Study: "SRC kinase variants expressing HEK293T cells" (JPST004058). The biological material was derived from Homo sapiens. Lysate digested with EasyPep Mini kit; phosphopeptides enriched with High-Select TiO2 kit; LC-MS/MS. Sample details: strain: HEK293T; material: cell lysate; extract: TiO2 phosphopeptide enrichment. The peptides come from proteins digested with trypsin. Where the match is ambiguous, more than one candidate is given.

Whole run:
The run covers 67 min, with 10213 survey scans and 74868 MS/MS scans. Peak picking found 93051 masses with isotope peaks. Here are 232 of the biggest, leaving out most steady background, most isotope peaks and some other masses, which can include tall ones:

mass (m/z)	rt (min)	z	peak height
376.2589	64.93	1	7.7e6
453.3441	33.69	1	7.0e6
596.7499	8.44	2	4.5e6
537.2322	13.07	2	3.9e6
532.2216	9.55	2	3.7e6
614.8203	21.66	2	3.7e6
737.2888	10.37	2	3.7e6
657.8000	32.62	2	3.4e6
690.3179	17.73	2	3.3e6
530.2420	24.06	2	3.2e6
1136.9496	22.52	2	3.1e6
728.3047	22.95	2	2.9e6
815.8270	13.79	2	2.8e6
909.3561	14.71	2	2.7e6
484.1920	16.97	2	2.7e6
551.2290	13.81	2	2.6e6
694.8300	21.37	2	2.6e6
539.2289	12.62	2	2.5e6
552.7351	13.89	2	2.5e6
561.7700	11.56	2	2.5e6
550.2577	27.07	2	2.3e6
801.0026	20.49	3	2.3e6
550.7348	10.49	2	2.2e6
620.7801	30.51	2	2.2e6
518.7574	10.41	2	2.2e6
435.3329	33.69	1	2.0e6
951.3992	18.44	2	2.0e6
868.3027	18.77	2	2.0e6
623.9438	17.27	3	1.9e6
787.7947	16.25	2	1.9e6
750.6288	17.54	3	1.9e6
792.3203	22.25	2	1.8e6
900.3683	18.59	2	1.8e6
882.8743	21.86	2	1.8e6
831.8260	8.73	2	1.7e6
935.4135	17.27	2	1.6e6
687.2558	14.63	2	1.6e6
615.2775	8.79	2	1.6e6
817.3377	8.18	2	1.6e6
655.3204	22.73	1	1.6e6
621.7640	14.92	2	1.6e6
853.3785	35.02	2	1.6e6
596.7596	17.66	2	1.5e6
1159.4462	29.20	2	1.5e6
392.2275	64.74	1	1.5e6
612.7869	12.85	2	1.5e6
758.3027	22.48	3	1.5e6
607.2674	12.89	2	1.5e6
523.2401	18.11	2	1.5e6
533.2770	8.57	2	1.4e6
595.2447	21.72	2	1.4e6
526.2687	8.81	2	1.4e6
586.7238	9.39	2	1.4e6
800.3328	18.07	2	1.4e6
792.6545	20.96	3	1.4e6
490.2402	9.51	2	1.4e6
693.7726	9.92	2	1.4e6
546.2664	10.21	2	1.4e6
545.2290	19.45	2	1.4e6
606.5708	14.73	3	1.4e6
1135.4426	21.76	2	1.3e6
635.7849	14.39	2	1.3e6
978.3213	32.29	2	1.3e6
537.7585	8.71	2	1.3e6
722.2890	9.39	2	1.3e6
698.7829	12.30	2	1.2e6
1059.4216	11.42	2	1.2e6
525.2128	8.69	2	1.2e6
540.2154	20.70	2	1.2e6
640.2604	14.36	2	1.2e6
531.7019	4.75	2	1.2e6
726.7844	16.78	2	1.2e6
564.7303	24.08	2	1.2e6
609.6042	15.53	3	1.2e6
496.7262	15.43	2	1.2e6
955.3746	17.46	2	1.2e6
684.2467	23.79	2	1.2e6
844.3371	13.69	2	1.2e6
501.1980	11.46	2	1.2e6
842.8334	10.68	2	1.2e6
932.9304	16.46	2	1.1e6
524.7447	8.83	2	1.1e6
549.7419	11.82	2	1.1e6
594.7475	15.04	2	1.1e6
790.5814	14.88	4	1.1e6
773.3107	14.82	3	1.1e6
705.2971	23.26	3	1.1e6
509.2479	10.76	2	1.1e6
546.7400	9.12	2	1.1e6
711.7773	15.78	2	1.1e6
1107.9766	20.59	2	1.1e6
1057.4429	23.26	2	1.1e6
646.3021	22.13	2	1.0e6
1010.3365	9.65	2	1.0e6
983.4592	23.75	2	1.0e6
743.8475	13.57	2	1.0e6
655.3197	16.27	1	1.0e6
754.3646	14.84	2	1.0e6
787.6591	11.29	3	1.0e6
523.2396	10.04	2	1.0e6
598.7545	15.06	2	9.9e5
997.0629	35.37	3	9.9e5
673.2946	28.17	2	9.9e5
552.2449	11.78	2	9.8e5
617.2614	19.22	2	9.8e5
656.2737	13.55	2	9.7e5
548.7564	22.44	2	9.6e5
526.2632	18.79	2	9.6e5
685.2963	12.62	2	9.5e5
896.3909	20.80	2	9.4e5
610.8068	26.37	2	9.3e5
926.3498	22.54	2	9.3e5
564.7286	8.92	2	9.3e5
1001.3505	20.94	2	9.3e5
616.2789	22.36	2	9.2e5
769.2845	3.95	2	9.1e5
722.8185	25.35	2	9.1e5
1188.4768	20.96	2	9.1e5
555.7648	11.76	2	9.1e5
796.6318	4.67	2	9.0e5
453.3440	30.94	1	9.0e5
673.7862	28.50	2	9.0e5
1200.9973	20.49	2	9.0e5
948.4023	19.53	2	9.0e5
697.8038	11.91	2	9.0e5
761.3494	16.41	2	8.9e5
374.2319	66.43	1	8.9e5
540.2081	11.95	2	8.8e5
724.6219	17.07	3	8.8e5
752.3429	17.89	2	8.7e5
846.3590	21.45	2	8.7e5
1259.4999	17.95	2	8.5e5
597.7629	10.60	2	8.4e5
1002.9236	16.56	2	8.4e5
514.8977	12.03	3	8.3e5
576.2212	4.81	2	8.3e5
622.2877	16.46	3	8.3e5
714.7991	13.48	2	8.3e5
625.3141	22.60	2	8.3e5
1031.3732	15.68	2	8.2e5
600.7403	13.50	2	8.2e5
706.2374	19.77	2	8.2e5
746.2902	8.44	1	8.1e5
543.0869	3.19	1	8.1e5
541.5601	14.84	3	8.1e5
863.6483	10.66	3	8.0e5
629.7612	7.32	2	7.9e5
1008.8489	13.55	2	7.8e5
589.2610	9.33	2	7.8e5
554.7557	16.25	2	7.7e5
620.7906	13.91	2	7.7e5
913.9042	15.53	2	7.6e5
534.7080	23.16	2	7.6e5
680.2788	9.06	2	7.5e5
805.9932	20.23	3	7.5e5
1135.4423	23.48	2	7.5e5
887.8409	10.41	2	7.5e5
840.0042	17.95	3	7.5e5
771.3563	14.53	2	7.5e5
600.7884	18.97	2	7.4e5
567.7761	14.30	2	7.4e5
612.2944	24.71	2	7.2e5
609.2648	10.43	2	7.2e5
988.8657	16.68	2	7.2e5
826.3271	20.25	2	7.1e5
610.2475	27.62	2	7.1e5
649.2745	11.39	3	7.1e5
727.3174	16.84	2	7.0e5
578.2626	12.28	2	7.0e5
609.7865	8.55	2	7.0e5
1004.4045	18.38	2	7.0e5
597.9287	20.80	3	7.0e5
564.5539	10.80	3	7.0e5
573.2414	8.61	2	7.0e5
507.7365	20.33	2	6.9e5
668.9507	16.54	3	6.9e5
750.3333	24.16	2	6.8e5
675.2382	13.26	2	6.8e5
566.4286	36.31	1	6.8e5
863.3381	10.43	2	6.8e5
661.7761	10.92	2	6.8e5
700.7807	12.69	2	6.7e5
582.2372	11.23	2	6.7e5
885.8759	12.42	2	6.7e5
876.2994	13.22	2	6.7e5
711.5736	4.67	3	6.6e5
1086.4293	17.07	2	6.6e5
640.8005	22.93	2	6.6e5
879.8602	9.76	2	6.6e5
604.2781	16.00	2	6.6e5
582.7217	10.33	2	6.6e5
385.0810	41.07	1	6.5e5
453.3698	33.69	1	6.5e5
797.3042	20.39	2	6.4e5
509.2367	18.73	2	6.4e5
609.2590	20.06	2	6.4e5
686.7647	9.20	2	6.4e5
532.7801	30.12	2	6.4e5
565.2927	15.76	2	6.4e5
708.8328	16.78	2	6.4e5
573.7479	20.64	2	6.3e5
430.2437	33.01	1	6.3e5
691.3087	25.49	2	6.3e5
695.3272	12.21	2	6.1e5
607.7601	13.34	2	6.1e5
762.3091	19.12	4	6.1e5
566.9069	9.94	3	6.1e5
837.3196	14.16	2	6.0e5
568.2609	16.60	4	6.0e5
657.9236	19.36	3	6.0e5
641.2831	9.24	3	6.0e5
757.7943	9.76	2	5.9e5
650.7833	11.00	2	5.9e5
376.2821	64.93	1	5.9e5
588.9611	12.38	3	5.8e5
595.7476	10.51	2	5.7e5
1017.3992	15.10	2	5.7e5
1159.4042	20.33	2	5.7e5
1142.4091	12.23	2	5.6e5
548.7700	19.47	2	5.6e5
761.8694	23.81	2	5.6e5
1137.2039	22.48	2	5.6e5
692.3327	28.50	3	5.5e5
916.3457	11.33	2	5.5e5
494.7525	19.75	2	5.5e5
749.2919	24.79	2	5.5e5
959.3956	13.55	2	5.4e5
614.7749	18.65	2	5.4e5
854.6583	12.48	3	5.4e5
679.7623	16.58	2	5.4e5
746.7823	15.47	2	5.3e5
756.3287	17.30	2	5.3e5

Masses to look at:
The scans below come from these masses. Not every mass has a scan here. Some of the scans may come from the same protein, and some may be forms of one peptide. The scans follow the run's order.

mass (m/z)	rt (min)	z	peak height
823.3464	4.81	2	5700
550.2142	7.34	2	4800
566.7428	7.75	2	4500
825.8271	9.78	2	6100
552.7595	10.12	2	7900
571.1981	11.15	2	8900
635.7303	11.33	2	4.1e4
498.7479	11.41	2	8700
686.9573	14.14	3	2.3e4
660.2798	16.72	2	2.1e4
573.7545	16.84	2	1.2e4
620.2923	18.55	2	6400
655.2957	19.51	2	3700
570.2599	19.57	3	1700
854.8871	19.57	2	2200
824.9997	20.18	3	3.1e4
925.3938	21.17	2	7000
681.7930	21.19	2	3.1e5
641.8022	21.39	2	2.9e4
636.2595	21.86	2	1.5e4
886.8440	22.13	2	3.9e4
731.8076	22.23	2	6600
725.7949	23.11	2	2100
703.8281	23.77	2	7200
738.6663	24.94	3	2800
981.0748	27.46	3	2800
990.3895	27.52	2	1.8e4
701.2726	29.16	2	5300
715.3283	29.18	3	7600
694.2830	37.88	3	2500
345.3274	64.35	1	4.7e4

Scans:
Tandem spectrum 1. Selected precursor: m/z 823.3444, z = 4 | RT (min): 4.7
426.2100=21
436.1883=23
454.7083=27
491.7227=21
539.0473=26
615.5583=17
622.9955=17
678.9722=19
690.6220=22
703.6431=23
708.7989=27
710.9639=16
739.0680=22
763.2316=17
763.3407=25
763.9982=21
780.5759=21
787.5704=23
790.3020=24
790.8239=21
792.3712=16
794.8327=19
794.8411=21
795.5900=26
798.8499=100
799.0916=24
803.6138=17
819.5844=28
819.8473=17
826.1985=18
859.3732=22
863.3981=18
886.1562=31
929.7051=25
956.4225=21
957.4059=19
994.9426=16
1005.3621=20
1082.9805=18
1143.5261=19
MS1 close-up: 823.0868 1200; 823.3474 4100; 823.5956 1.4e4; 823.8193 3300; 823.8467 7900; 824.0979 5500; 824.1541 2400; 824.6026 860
ID: DGQGTAGGHGSGGGQRPGGGHGSGGGQGPGDGHGS[+79.9663]GGGK, probability 0.25; else DGQGTAGGHGSGGGQRPGGGHGS[+79.9663]GGGQGPGDGHGSGGGK, probability 0.15; else DGQGTAGGHGS[+79.9663]GGGQRPGGGHGSGGGQGPGDGHGSGGGK, probability 0.15; else DGQGT[+79.9663]AGGHGSGGGQRPGGGHGSGGGQGPGDGHGSGGGK, probability 0.05; else none of these, probability 0.40
Too few site-determining ions to place the modification firmly.
Matched peaks for the leading candidate: 798.8499 [parent-H3PO4++++], 956.4225 [b(23)-H2O++], 1005.3621 [y(11)]

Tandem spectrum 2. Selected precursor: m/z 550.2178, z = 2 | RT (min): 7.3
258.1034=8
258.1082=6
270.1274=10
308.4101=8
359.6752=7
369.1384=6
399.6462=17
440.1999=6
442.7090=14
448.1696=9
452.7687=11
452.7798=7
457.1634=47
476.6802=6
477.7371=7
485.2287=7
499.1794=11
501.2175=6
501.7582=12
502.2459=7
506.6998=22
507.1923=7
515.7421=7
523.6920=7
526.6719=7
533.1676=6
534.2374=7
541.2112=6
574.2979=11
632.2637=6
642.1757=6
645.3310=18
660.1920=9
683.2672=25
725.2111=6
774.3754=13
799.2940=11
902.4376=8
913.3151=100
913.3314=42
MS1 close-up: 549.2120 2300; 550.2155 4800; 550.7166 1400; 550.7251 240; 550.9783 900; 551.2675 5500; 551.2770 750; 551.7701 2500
ID: SVDDY[+79.9663]QHR, probability 0.99
Matched peaks: 399.6462 [y(5)++], 457.1634 [y(6)++], 501.2175 [parent-H3PO4++], 506.6998 [y(7)++], 541.2112 [parent-H2O++], 642.1757 [b(5)-H2O], 660.1920 [b(5)], 683.2672 [y(4)], 913.3151 [y(6)]

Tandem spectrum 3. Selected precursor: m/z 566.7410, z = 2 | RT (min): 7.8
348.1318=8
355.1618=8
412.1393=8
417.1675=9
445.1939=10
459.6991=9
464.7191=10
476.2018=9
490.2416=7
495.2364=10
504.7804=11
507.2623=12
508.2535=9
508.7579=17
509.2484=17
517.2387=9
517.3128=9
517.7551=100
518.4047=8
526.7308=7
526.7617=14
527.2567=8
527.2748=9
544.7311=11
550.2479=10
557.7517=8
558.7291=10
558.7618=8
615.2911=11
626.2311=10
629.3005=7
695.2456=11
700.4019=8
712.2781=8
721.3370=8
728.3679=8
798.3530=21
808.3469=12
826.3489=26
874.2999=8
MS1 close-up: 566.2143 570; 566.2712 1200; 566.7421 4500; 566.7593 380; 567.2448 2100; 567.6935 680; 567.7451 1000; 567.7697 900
ID: SRS[+79.9663]SQSIC[+57.0215]K, probability 0.35; else SRSS[+79.9663]QSIC[+57.0215]K, probability 0.30; else S[+79.9663]RSSQSIC[+57.0215]K, probability 0.25
Too few site-determining ions to place the modification firmly.
Matched peaks for the leading candidate: 348.1318 [b(6)-H2O++], 490.2416 [y(4)-NH3], 507.2623 [y(4)], 517.7551 [parent-H3PO4++], 615.2911 [b(6)-H3PO4], 626.2311 [b(5)], 695.2456 [b(6)-H2O], 728.3679 [b(7)-H3PO4], 798.3530 [a(7)], 808.3469 [b(7)-H2O], 826.3489 [b(7)]

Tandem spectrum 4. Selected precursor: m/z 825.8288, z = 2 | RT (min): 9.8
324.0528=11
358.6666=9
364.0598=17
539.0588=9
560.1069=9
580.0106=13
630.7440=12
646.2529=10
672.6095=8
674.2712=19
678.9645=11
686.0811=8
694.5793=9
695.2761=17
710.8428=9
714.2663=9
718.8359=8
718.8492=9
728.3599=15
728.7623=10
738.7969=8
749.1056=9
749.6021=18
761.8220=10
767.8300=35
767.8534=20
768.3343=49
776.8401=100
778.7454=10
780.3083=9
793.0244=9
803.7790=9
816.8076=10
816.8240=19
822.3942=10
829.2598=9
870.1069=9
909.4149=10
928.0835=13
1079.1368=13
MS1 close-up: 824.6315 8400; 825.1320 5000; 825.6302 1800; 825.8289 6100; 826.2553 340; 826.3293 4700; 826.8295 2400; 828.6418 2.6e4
ID: SSESPS[+79.9663]SSPSS[+79.9663]PARK, probability 0.25; else SSESPSS[+79.9663]SPSS[+79.9663]PARK, probability 0.25; else SSESPS[+79.9663]SSPS[+79.9663]SPARK, probability 0.10; else SSESPSS[+79.9663]SPS[+79.9663]SPARK, probability 0.10; else none of these, probability 0.30
Too few site-determining ions to place the modification firmly.
Matched peaks for the leading candidate: 630.7440 [y(11)++], 674.2712 [y(12)++], 738.7969 [y(13)++], 776.8401 [parent-H3PO4++], 816.8240 [parent-H2O++], 822.3942 [y(7)], 829.2598 [b(8)], 909.4149 [y(8)]

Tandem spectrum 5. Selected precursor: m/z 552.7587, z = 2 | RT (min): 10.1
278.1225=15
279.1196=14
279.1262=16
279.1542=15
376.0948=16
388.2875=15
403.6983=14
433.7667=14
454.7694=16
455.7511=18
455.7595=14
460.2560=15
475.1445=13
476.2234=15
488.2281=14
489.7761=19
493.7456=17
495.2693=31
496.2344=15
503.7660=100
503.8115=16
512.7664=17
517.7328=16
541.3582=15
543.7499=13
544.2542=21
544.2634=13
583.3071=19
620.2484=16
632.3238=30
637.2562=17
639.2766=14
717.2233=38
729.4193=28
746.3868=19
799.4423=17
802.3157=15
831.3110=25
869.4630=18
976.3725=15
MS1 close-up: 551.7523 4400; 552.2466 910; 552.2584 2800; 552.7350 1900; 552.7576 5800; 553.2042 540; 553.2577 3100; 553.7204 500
ID: HAS[+79.9663]PEDIKK, probability 0.90
Matched peaks: 278.1225 [b(3)-H3PO4], 376.0948 [b(3)], 388.2875 [y(3)], 503.7660 [parent-H3PO4++], 543.7499 [parent-H2O++], 544.2542 [parent-NH3++], 583.3071 [internal PEDIK], 717.2233 [b(6)], 729.4193 [y(6)], 869.4630 [y(8)-H3PO4]

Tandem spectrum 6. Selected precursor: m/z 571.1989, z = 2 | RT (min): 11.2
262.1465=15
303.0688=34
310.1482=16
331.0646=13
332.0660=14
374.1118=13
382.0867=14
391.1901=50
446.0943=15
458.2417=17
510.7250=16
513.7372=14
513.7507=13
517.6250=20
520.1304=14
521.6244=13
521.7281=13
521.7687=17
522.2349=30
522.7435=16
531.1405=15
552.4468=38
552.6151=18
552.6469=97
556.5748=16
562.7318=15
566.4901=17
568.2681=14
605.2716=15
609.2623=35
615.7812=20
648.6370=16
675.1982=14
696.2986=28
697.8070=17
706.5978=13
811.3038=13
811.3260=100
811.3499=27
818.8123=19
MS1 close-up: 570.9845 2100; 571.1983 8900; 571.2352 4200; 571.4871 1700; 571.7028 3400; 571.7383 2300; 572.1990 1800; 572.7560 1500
ID: SY[+79.9663]DSSMESR, probability 0.95
Matched peaks: 262.1465 [y(2)], 303.0688 [a(2)], 331.0646 [b(2)], 391.1901 [y(3)], 446.0943 [b(3)], 522.2349 [y(4)], 609.2623 [y(5)], 696.2986 [y(6)], 811.3260 [y(7)]

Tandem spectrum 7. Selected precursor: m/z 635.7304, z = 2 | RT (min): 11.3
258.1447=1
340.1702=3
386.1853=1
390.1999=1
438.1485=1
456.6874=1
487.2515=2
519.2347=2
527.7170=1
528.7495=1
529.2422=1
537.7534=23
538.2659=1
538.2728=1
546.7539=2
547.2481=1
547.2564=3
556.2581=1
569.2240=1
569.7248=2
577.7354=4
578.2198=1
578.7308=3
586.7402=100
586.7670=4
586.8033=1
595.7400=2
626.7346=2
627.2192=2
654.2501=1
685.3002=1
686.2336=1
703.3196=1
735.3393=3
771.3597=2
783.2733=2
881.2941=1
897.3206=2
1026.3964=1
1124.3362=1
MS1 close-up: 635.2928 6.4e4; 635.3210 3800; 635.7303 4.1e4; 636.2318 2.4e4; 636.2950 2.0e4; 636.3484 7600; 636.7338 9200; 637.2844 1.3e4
ID: RNS[+79.9663]FS[+79.9663]ENEK, probability 0.99
Matched peaks: 258.1447 [y(2)-H2O], 340.1702 [b(3)-H3PO4], 390.1999 [y(3)], 438.1485 [b(3)], 519.2347 [y(4)], 586.7402 [parent-H3PO4++], 626.7346 [parent-H2O++], 627.2192 [parent-NH3++], 654.2501 [b(5)-H3PO4], 686.2336 [y(5)], 735.3393 [y(6)-H3PO4], 783.2733 [b(6)-H3PO4], 897.3206 [b(7)-H3PO4], 1124.3362 [b(8)]

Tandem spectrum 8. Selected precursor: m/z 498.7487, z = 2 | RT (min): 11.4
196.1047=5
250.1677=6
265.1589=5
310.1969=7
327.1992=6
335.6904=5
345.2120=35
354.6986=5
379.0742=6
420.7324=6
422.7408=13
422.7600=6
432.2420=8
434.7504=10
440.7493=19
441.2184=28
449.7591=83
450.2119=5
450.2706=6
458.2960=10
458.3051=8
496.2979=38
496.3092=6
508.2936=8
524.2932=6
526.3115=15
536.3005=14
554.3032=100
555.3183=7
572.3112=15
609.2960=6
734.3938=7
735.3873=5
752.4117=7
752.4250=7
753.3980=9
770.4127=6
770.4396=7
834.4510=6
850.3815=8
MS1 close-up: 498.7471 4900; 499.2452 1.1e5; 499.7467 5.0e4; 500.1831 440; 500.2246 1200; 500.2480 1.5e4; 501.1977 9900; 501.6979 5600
ID: RNS[+79.9663]TIPTK, probability 0.45; else RNST[+79.9663]IPTK, probability 0.45
Too few site-determining ions to place the modification firmly.
Matched peaks for the leading candidate: 327.1992 [y(3)-H2O], 345.2120 [y(3)], 441.2184 [b(4)-H3PO4], 449.7591 [parent-H3PO4++], 458.2960 [y(4)], 554.3032 [b(5)-H3PO4], 752.4117 [b(7)-H3PO4], 850.3815 [b(7)]

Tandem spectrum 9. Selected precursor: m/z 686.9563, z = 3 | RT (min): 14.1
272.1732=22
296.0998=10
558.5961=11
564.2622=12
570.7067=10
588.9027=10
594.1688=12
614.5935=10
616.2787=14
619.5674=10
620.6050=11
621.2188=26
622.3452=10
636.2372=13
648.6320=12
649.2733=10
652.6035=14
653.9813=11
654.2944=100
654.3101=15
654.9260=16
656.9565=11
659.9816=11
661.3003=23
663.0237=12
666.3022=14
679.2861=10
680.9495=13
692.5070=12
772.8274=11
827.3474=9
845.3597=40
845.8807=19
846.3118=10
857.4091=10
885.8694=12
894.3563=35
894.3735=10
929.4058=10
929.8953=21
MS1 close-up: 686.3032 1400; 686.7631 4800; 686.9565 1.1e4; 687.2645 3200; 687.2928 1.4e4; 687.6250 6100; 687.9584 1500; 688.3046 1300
ID: NSSPEDRYEEQERS[+79.9663]PR, probability 0.60; else NSSPEDRY[+79.9663]EEQERSPR, probability 0.30
Too few site-determining ions to place the modification firmly.
Matched peaks for the leading candidate: 272.1732 [y(2)], 654.2944 [parent-H3PO4+++], 661.3003 [internal PEDRY], 680.9495 [parent-H2O+++], 772.8274 [y(11)++], 845.3597 [b(14)-H3PO4++], 885.8694 [y(13)++], 894.3563 [b(14)++], 929.4058 [y(14)++]

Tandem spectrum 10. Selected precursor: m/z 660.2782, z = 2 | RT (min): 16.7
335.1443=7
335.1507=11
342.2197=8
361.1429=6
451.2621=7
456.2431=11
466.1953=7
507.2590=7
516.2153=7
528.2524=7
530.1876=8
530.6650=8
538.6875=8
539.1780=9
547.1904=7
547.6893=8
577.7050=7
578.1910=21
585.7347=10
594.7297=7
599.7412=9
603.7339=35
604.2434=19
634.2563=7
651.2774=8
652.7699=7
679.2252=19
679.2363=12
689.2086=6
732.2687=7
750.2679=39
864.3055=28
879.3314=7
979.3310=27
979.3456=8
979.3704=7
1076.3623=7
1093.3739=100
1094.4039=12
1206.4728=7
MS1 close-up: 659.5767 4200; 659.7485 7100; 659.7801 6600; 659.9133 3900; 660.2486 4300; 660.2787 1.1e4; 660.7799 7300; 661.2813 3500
ID: IINDNATY[+79.9663]C[+57.0215]R, probability 0.99
Matched peaks: 335.1507 [y(2)], 456.2431 [b(4)], 547.1904 [y(8)++], 547.6893 [y(8)++ M+1], 594.7297 [y(9)-H2O++], 603.7339 [y(9)++], 679.2252 [y(4)], 750.2679 [y(5)], 864.3055 [y(6)], 979.3310 [y(7)], 1093.3739 [y(8)]

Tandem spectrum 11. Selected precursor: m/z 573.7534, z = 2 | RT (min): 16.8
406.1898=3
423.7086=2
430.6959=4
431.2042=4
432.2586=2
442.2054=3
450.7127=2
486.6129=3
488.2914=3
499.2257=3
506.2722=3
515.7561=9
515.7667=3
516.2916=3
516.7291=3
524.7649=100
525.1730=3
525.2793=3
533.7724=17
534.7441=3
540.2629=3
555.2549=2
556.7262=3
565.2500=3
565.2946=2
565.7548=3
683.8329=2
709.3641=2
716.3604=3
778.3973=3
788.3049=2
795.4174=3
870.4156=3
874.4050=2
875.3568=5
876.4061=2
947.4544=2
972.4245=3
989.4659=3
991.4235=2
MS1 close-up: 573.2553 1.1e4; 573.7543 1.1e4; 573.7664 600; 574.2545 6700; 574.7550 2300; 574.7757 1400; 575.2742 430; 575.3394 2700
ID: DRS[+79.9663]TSGGKMK, probability 0.20; else DRSTS[+79.9663]GGKMK, probability 0.20; else DRST[+79.9663]SGGKMK, probability 0.15; else none of these, probability 0.45
Too few site-determining ions to place the modification firmly.
Matched peaks for the leading candidate: 442.2054 [b(4)-H3PO4], 524.7649 [parent-H3PO4++], 565.2500 [parent-NH3++], 565.7548 [parent-NH3++ M+1], 875.3568 [y(8)]

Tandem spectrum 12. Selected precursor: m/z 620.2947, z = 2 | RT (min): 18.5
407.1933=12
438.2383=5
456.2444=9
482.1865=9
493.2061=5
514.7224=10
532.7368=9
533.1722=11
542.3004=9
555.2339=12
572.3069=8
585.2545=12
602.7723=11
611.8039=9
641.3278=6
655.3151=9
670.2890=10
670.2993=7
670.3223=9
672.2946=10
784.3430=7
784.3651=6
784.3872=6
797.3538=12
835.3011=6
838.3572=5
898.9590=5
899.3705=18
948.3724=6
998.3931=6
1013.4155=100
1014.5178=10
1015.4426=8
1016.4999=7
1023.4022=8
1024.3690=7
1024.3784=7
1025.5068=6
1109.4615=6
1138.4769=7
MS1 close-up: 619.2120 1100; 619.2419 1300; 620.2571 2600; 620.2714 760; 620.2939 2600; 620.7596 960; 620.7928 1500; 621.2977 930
Compared with scan 10, the neutral mass is about 79.97 Da lighter. The peaks in common include scan 10's b(4). Shifted by that mass: scan 10's y(5) to 670.2993, y(6) to 784.3430, y(7) to 899.3705, y(8) to 1013.4155.
ID: IINDNATYC[+57.0215]R, probability 0.99
Matched peaks: 438.2383 [b(4)-H2O], 456.2444 [b(4)], 555.2339 [y(9)-NH3++], 641.3278 [b(6)], 670.2993 [y(5)], 784.3430 [y(6)], 899.3705 [y(7)], 1013.4155 [y(8)], 1109.4615 [y(9)-NH3]

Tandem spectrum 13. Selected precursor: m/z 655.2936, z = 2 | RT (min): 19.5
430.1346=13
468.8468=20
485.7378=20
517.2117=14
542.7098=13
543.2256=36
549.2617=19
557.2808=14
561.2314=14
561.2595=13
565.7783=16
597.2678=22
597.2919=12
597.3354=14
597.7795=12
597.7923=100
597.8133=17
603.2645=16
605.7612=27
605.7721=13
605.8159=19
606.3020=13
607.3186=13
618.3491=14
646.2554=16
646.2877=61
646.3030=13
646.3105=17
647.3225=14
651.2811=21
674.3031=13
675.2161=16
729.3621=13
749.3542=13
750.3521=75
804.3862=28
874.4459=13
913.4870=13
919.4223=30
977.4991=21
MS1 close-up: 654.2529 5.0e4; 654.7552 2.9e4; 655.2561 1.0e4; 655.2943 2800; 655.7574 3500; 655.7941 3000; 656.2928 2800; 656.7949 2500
ID: QPLS[+79.9663]PSATGDTR, probability 0.90
Matched peaks: 549.2617 [y(5)], 603.2645 [b(5)], 606.3020 [parent-H3PO4++], 646.2877 [parent-H2O++], 804.3862 [y(8)]

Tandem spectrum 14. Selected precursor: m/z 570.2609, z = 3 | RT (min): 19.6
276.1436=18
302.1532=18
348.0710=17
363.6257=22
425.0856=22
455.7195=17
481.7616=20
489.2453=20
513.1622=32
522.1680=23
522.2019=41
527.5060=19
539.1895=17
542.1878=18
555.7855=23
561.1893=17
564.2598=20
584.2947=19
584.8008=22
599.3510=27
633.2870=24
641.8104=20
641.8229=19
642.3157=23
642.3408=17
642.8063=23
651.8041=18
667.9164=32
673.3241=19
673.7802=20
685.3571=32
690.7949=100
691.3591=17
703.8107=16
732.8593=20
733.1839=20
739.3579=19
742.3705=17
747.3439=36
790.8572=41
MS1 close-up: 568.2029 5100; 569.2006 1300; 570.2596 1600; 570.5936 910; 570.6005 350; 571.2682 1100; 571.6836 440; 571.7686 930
ID: GASLDGERAS[+79.9663]PEAAAAR, probability 0.90
Matched peaks: 555.7855 [y(11)-H3PO4++], 564.2598 [parent-H2O+++], 584.2947 [y(12)-H3PO4++], 584.8008 [y(12)-H3PO4++ M+1], 633.2870 [y(12)++], 641.8104 [y(13)-H3PO4++], 642.3157 [y(13)-H3PO4++ M+1], 685.3571 [y(7)], 690.7949 [y(13)++], 747.3439 [y(14)++], 790.8572 [y(15)++]

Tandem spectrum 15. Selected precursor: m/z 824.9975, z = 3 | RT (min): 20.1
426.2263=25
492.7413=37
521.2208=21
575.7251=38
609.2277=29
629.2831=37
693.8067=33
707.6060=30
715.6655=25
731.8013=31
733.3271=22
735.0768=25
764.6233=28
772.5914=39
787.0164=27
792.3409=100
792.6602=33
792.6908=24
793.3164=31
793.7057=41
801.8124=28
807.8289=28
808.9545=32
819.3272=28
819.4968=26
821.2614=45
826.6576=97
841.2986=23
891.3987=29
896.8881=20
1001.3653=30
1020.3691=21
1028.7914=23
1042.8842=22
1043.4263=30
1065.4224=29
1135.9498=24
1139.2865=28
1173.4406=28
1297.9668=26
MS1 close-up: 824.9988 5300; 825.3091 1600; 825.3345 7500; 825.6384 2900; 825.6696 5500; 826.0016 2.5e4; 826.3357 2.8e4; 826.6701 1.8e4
ID: unassigned

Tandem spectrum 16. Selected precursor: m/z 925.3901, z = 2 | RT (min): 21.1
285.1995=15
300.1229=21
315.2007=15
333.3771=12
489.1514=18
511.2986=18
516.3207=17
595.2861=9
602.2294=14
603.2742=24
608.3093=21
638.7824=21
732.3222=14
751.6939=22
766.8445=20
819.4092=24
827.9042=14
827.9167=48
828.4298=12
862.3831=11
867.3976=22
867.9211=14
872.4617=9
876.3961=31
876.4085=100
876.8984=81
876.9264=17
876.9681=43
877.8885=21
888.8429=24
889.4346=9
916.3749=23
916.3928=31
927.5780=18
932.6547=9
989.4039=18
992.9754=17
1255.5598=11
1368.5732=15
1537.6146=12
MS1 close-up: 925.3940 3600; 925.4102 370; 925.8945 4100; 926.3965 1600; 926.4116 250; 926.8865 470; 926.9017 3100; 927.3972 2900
ID: KRPEPSSDY[+79.9663]DLS[+79.9663]PAK, probability 0.40; else KRPEPSS[+79.9663]DYDLS[+79.9663]PAK, probability 0.30; else KRPEPS[+79.9663]SDYDLS[+79.9663]PAK, probability 0.10; else KRPEPSS[+79.9663]DY[+79.9663]DLSPAK, probability 0.05; else none of these, probability 0.15
Too few site-determining ions to place the modification firmly.
Matched peaks for the leading candidate: 285.1995 [b(2)], 315.2007 [y(3)], 511.2986 [b(4)], 595.2861 [y(5)], 876.4085 [parent-H3PO4++], 916.3928 [parent-H2O++], 1368.5732 [b(11)]

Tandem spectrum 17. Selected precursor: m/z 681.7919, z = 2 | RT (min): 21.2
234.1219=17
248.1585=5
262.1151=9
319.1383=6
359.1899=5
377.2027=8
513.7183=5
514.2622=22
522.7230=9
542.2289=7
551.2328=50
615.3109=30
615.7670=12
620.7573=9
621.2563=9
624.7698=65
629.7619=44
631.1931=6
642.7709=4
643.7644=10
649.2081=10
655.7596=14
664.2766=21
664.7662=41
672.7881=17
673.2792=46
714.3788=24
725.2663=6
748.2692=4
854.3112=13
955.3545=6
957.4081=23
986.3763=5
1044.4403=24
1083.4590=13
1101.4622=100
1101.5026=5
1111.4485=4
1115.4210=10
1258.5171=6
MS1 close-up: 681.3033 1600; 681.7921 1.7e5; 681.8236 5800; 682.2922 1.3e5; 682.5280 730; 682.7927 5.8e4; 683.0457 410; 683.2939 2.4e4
ID: NFGSY[+79.9663]VTHETK, probability 0.99
Matched peaks: 234.1219 [a(2)], 248.1585 [y(2)], 262.1151 [b(2)], 319.1383 [b(3)], 359.1899 [y(3)-H2O], 377.2027 [y(3)], 513.7183 [y(8)-H2O++], 514.2622 [y(4)], 522.7230 [y(8)++], 542.2289 [y(9)-H2O++], 551.2328 [y(9)++], 615.3109 [y(5)], 615.7670 [y(10)-H2O++], 624.7698 [y(10)++], 631.1931 [b(5)-H2O], 649.2081 [b(5)], 672.7881 [parent-H2O++], 673.2792 [parent-NH3++], 714.3788 [y(6)], 748.2692 [b(6)], 957.4081 [y(7)], 986.3763 [b(8)], 1044.4403 [y(8)], 1083.4590 [y(9)-H2O], 1101.4622 [y(9)], 1115.4210 [b(9)]

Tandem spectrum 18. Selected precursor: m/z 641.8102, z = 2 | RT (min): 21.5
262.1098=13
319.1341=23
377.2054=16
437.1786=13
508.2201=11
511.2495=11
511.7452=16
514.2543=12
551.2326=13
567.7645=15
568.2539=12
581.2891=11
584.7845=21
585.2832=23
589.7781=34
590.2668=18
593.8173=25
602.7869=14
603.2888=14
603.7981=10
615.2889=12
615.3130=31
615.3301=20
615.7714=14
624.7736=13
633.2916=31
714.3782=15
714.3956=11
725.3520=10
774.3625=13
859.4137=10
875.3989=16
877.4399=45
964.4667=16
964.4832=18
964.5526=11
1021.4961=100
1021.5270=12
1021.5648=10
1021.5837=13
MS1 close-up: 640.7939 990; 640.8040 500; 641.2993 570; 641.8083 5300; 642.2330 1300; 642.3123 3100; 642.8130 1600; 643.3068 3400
Against scan 17, this peptide measures about 79.96 Da lighter. Recurring here: that scan's b(3), y(3), y(4), y(5) and y(6). Shifted by that mass, divided by the ion's charge: scan 17's y(7) to 877.4399, y(8) to 964.4667, y(9) to 1021.4961, y(9)++ to 511.2495, y(10)++ to 584.7845.
ID: NFGSYVTHETK, probability 0.99
Matched peaks: 319.1341 [b(3)], 377.2054 [y(3)], 511.2495 [y(9)++], 514.2543 [y(4)], 551.2326 [b(5)-H2O], 584.7845 [y(10)++], 585.2832 [y(10)++ M+1], 615.3130 [y(5)], 633.2916 [parent-NH3++], 714.3782 [y(6)], 859.4137 [y(7)-H2O], 877.4399 [y(7)], 964.4667 [y(8)], 1021.4961 [y(9)]

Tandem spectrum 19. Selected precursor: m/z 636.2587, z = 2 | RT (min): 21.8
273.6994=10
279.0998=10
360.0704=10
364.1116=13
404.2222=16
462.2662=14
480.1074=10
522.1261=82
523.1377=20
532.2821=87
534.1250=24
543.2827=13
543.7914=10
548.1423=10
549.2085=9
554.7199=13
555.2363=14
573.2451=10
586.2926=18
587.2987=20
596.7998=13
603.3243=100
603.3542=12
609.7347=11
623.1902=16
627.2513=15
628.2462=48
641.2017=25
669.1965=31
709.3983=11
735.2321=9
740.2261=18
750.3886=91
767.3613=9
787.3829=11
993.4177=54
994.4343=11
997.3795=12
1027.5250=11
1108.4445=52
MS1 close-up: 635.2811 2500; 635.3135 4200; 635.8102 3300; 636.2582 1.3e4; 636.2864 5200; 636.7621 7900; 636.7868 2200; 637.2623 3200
ID: YDY[+79.9663]FAQQTR, probability 0.99
Matched peaks: 279.0998 [b(2)], 404.2222 [y(3)], 522.1261 [b(3)], 532.2821 [y(4)], 554.7199 [y(8)++], 586.2926 [y(5)-NH3], 603.3243 [y(5)], 627.2513 [parent-H2O++], 641.2017 [a(4)], 669.1965 [b(4)], 740.2261 [b(5)], 750.3886 [y(6)], 993.4177 [y(7)], 1108.4445 [y(8)]

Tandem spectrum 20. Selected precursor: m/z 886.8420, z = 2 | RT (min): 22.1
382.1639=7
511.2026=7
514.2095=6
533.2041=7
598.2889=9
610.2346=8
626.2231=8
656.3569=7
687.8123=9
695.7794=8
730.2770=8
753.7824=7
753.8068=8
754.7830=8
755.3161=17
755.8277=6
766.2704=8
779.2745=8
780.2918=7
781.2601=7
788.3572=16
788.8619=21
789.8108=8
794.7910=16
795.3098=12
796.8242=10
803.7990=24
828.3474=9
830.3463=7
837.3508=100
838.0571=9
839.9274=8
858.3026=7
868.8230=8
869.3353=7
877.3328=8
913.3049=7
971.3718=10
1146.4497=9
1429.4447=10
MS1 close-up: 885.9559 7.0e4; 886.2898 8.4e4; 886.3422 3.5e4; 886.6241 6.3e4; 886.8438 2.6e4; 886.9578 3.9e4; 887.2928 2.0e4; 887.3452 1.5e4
ID: no confident match

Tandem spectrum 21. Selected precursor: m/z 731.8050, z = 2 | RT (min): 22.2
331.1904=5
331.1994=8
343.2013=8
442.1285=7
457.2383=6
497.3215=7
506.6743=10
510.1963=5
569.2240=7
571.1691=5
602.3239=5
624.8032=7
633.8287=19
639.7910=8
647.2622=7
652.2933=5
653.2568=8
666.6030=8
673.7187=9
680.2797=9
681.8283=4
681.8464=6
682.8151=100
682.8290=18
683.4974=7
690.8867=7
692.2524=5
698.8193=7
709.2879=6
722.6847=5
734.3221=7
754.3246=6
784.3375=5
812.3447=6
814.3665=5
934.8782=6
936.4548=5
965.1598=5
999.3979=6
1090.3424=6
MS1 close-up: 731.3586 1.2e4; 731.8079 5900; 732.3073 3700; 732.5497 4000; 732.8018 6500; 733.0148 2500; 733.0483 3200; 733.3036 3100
ID: KVDS[+79.9663]PFGPGS[+79.9663]PSK, probability 0.95
Matched peaks: 331.1994 [y(3)], 343.2013 [b(3)], 457.2383 [y(5)-H3PO4], 510.1963 [b(4)], 569.2240 [y(11)-H3PO4++], 682.8151 [parent-H3PO4++], 692.2524 [y(7)-NH3], 709.2879 [y(7)], 754.3246 [b(6)]

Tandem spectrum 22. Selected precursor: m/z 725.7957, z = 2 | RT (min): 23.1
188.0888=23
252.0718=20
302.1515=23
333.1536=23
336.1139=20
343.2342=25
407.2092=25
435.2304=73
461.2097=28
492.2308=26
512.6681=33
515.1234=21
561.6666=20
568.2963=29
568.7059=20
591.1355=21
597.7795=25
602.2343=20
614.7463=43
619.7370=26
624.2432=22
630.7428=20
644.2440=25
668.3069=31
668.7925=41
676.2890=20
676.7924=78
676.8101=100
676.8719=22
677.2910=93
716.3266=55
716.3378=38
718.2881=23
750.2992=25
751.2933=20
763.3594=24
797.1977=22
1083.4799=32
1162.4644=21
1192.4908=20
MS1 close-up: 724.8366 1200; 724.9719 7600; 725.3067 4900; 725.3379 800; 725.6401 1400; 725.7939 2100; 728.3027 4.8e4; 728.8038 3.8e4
ID: FGQQEC[+57.0215]VS[+79.9663]PYR, probability 0.99
Matched peaks: 333.1536 [b(3)], 435.2304 [y(3)], 461.2097 [b(4)], 602.2343 [y(4)], 614.7463 [y(9)-H2O++], 676.8101 [parent-H3PO4++], 750.2992 [b(6)], 763.3594 [y(6)-H3PO4]

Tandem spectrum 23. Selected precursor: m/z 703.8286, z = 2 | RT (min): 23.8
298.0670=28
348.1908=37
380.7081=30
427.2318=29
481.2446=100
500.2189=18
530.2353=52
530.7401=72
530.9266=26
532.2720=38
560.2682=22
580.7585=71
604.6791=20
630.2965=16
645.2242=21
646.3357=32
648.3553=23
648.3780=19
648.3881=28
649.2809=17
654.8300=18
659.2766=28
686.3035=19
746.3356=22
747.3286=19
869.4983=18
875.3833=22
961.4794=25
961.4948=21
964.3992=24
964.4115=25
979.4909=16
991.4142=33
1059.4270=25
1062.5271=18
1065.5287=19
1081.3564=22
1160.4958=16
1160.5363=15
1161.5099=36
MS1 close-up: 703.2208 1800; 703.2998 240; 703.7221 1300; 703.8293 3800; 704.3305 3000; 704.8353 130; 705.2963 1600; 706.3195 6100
ID: FVTPSEPVAHS[+79.9663]R, probability 0.99
Matched peaks: 348.1908 [b(3)], 427.2318 [b(4)-H2O], 481.2446 [y(9)-H3PO4++], 530.2353 [y(9)++], 532.2720 [b(5)], 580.7585 [y(10)++], 630.2965 [y(11)++], 648.3553 [y(6)-H3PO4], 649.2809 [y(5)], 654.8300 [parent-H3PO4++], 746.3356 [y(6)], 875.3833 [y(7)], 961.4794 [y(9)-H3PO4], 1062.5271 [y(10)-H3PO4], 1065.5287 [b(10)], 1160.4958 [y(10)]

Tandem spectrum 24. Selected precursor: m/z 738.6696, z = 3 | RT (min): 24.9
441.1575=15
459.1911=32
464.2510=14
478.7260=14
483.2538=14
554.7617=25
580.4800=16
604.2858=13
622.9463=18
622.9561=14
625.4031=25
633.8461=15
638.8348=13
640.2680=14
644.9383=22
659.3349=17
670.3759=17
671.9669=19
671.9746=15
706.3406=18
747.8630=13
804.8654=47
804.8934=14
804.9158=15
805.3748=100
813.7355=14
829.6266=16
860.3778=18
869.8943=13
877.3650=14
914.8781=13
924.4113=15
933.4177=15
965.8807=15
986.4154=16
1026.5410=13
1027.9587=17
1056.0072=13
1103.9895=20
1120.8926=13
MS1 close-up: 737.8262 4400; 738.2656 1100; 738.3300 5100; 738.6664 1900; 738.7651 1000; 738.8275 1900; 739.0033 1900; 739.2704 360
ID: unidentified

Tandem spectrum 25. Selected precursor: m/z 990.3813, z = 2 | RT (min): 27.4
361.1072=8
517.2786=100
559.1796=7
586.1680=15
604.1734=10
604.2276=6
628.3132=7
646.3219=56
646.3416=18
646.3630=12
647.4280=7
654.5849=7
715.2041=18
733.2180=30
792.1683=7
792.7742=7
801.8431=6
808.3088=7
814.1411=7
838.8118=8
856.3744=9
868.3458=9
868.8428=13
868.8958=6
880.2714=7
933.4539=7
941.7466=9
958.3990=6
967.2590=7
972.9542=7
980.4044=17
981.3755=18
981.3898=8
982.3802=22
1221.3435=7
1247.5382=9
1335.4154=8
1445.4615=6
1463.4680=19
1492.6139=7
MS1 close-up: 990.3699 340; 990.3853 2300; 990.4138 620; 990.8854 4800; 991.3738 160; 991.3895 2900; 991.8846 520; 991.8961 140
ID: unassigned

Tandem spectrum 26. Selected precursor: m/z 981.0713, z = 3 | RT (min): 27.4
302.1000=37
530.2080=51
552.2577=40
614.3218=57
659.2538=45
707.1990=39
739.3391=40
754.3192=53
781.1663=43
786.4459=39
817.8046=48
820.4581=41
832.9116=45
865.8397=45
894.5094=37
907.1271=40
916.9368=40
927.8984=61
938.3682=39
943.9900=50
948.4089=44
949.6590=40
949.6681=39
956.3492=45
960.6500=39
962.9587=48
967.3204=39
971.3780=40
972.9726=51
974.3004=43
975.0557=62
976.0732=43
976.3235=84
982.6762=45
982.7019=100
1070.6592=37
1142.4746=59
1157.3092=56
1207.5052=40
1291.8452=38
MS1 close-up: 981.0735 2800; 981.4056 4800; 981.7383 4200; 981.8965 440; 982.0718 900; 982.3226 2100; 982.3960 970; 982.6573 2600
ID: EGDVEEPTDDSLPT[+79.9663]TGDAGGREPMEEK, probability 0.20; else EGDVEEPTDDS[+79.9663]LPTTGDAGGREPMEEK, probability 0.20; else EGDVEEPTDDSLPTT[+79.9663]GDAGGREPMEEK, probability 0.15; else none of these, probability 0.45
Too few site-determining ions to place the modification firmly.
Matched peaks for the leading candidate: 302.1000 [b(3)], 530.2080 [b(5)], 552.2577 [y(10)++], 659.2538 [b(6)], 927.8984 [y(17)++], 948.4089 [parent-H3PO4+++], 975.0557 [parent-H2O+++]

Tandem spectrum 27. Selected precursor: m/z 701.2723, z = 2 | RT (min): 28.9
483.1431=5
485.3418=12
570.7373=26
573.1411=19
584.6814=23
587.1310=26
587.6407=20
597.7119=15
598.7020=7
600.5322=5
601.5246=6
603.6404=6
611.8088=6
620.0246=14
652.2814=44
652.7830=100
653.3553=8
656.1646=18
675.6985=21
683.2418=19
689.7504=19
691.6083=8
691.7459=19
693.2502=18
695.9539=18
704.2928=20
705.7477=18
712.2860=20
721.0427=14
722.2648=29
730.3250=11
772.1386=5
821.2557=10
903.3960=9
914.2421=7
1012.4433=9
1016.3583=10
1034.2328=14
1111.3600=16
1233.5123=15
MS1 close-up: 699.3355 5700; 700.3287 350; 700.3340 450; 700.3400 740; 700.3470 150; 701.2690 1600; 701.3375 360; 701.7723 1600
ID: not identified

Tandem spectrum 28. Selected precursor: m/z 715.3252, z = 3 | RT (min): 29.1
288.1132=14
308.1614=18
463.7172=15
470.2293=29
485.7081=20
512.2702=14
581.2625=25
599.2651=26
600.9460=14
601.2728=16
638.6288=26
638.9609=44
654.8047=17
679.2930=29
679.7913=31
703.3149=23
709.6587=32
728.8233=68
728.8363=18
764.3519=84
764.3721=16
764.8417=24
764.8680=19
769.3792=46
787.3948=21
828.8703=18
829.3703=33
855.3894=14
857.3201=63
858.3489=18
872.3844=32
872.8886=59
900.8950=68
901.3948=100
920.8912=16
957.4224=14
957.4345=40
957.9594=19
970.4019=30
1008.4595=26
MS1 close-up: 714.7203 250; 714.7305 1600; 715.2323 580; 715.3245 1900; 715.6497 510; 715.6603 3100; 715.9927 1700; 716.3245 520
ID: ETLGSEAVSSNVIDY[+79.9663]GHASK, probability 0.90
Matched peaks: 470.2293 [b(5)-H2O], 485.7081 [y(8)++], 599.2651 [b(6)-H2O], 638.6288 [y(18)+++], 638.9609 [y(18)+++ M+1], 679.2930 [y(12)++], 679.7913 [y(12)++ M+1], 709.6587 [parent-NH3+++], 728.8233 [y(13)++], 764.3519 [y(14)++], 769.3792 [b(8)-H2O], 787.3948 [b(8)], 828.8703 [y(15)++], 829.3703 [y(15)++ M+1], 857.3201 [y(7)], 872.3844 [y(16)++], 872.8886 [y(16)++ M+1], 900.8950 [y(17)++], 901.3948 [y(17)++ M+1], 957.4345 [y(18)++], 970.4019 [y(8)]

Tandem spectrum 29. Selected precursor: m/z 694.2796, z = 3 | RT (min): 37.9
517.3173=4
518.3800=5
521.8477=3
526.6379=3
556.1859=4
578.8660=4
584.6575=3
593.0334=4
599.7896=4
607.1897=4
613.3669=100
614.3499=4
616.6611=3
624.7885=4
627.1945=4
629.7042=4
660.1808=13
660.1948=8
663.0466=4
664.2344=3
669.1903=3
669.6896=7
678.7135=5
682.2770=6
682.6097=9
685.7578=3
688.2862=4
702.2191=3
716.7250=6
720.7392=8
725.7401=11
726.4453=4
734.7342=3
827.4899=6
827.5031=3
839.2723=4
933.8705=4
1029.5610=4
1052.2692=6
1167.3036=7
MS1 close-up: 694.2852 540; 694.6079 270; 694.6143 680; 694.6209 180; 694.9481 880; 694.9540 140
ID: S[+79.9663]QSSHS[+79.9663]YDDSTLPLIDR, probability 0.25; else SQS[+79.9663]SHS[+79.9663]YDDSTLPLIDR, probability 0.15; else S[+79.9663]QSSHSY[+79.9663]DDSTLPLIDR, probability 0.10; else SQSS[+79.9663]HS[+79.9663]YDDSTLPLIDR, probability 0.10; else none of these, probability 0.40
Too few site-determining ions to place the modification firmly.
Matched peaks for the leading candidate: 526.6379 [b(8)++], 607.1897 [b(5)], 613.3669 [y(5)], 669.1903 [b(11)-H2O++], 669.6896 [b(11)-NH3++], 685.7578 [b(12)-H3PO4++], 688.2862 [parent-H2O+++], 725.7401 [b(12)-H2O++], 726.4453 [y(6)], 734.7342 [b(12)++], 827.5031 [y(7)], 839.2723 [b(7)-H3PO4], 1029.5610 [y(9)], 1052.2692 [b(8)], 1167.3036 [b(9)]

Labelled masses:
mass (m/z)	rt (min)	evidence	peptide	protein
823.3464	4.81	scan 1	DGQGTAGGHGSGGGQRPGGGHGSGGGQGPGDGHGS[+79.9663]GGGK (only a guess)	IRS4, if the peptide is right
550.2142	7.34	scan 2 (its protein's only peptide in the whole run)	SVDDY[+79.9663]QHR	CEP135 (rests on one peptide)
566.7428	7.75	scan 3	SRS[+79.9663]SQSIC[+57.0215]K (site uncertain)	KCNQ5 (or a close relative)
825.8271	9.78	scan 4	SSESPS[+79.9663]SSPSS[+79.9663]PARK (only a guess)	DOP1B, if the peptide is right
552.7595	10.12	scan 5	HAS[+79.9663]PEDIKK	DNAJB6
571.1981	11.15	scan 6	SY[+79.9663]DSSMESR	CWC22
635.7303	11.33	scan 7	RNS[+79.9663]FS[+79.9663]ENEK	CWC22
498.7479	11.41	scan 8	RNS[+79.9663]TIPTK (site uncertain)	HSPA1A (or a close relative)
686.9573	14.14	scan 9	NSSPEDRYEEQERS[+79.9663]PR (site uncertain)	CWC22
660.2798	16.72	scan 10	IINDNATY[+79.9663]C[+57.0215]R	NOP56
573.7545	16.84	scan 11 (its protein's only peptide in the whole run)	DRS[+79.9663]TSGGKMK (only a guess)	IGFBP4, if the peptide is right (rests on one peptide)
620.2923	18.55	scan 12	IINDNATYC[+57.0215]R	NOP56
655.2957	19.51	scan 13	QPLS[+79.9663]PSATGDTR	KRBA1
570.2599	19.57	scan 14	GASLDGERAS[+79.9663]PEAAAAR	KRBA1
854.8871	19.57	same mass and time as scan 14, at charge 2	GASLDGERAS[+79.9663]PEAAAAR	KRBA1
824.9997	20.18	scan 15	unlabelled	-
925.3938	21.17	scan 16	KRPEPSSDY[+79.9663]DLS[+79.9663]PAK (site uncertain)	BCOR
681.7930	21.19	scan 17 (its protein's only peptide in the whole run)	NFGSY[+79.9663]VTHETK	DYNLL1 (or a close relative) (rests on one peptide)
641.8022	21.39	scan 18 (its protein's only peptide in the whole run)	NFGSYVTHETK	DYNLL1 (or a close relative) (rests on one peptide)
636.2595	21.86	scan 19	YDY[+79.9663]FAQQTR	MIER2 (or a close relative)
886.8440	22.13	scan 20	unlabelled	-
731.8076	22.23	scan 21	KVDS[+79.9663]PFGPGS[+79.9663]PSK	PRKAG2
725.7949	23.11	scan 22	FGQQEC[+57.0215]VS[+79.9663]PYR	APC
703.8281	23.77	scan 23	FVTPSEPVAHS[+79.9663]R	IRS4
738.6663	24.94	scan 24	unlabelled	-
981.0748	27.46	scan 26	EGDVEEPTDDSLPT[+79.9663]TGDAGGREPMEEK (only a guess)	GTF3C4, if the peptide is right
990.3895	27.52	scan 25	unlabelled	-
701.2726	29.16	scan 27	unlabelled	-
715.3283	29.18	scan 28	ETLGSEAVSSNVIDY[+79.9663]GHASK	ZNF638
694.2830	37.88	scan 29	S[+79.9663]QSSHS[+79.9663]YDDSTLPLIDR (only a guess)	CTNND1, if the peptide is right
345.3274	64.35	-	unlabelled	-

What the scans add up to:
- Scans 6, 7 and 9: 3 peptides of Pre-mRNA-splicing factor CWC22 homolog (CWC22, Q9HCG8). These scans cover residues 26-41, 61-69 and 827-835 of its 908 residues.
- Scans 13 and 14: 2 peptides of Protein KRBA1 (KRBA1, A5PL33). These scans cover residues 92-108 and 352-363 of its 1030 residues.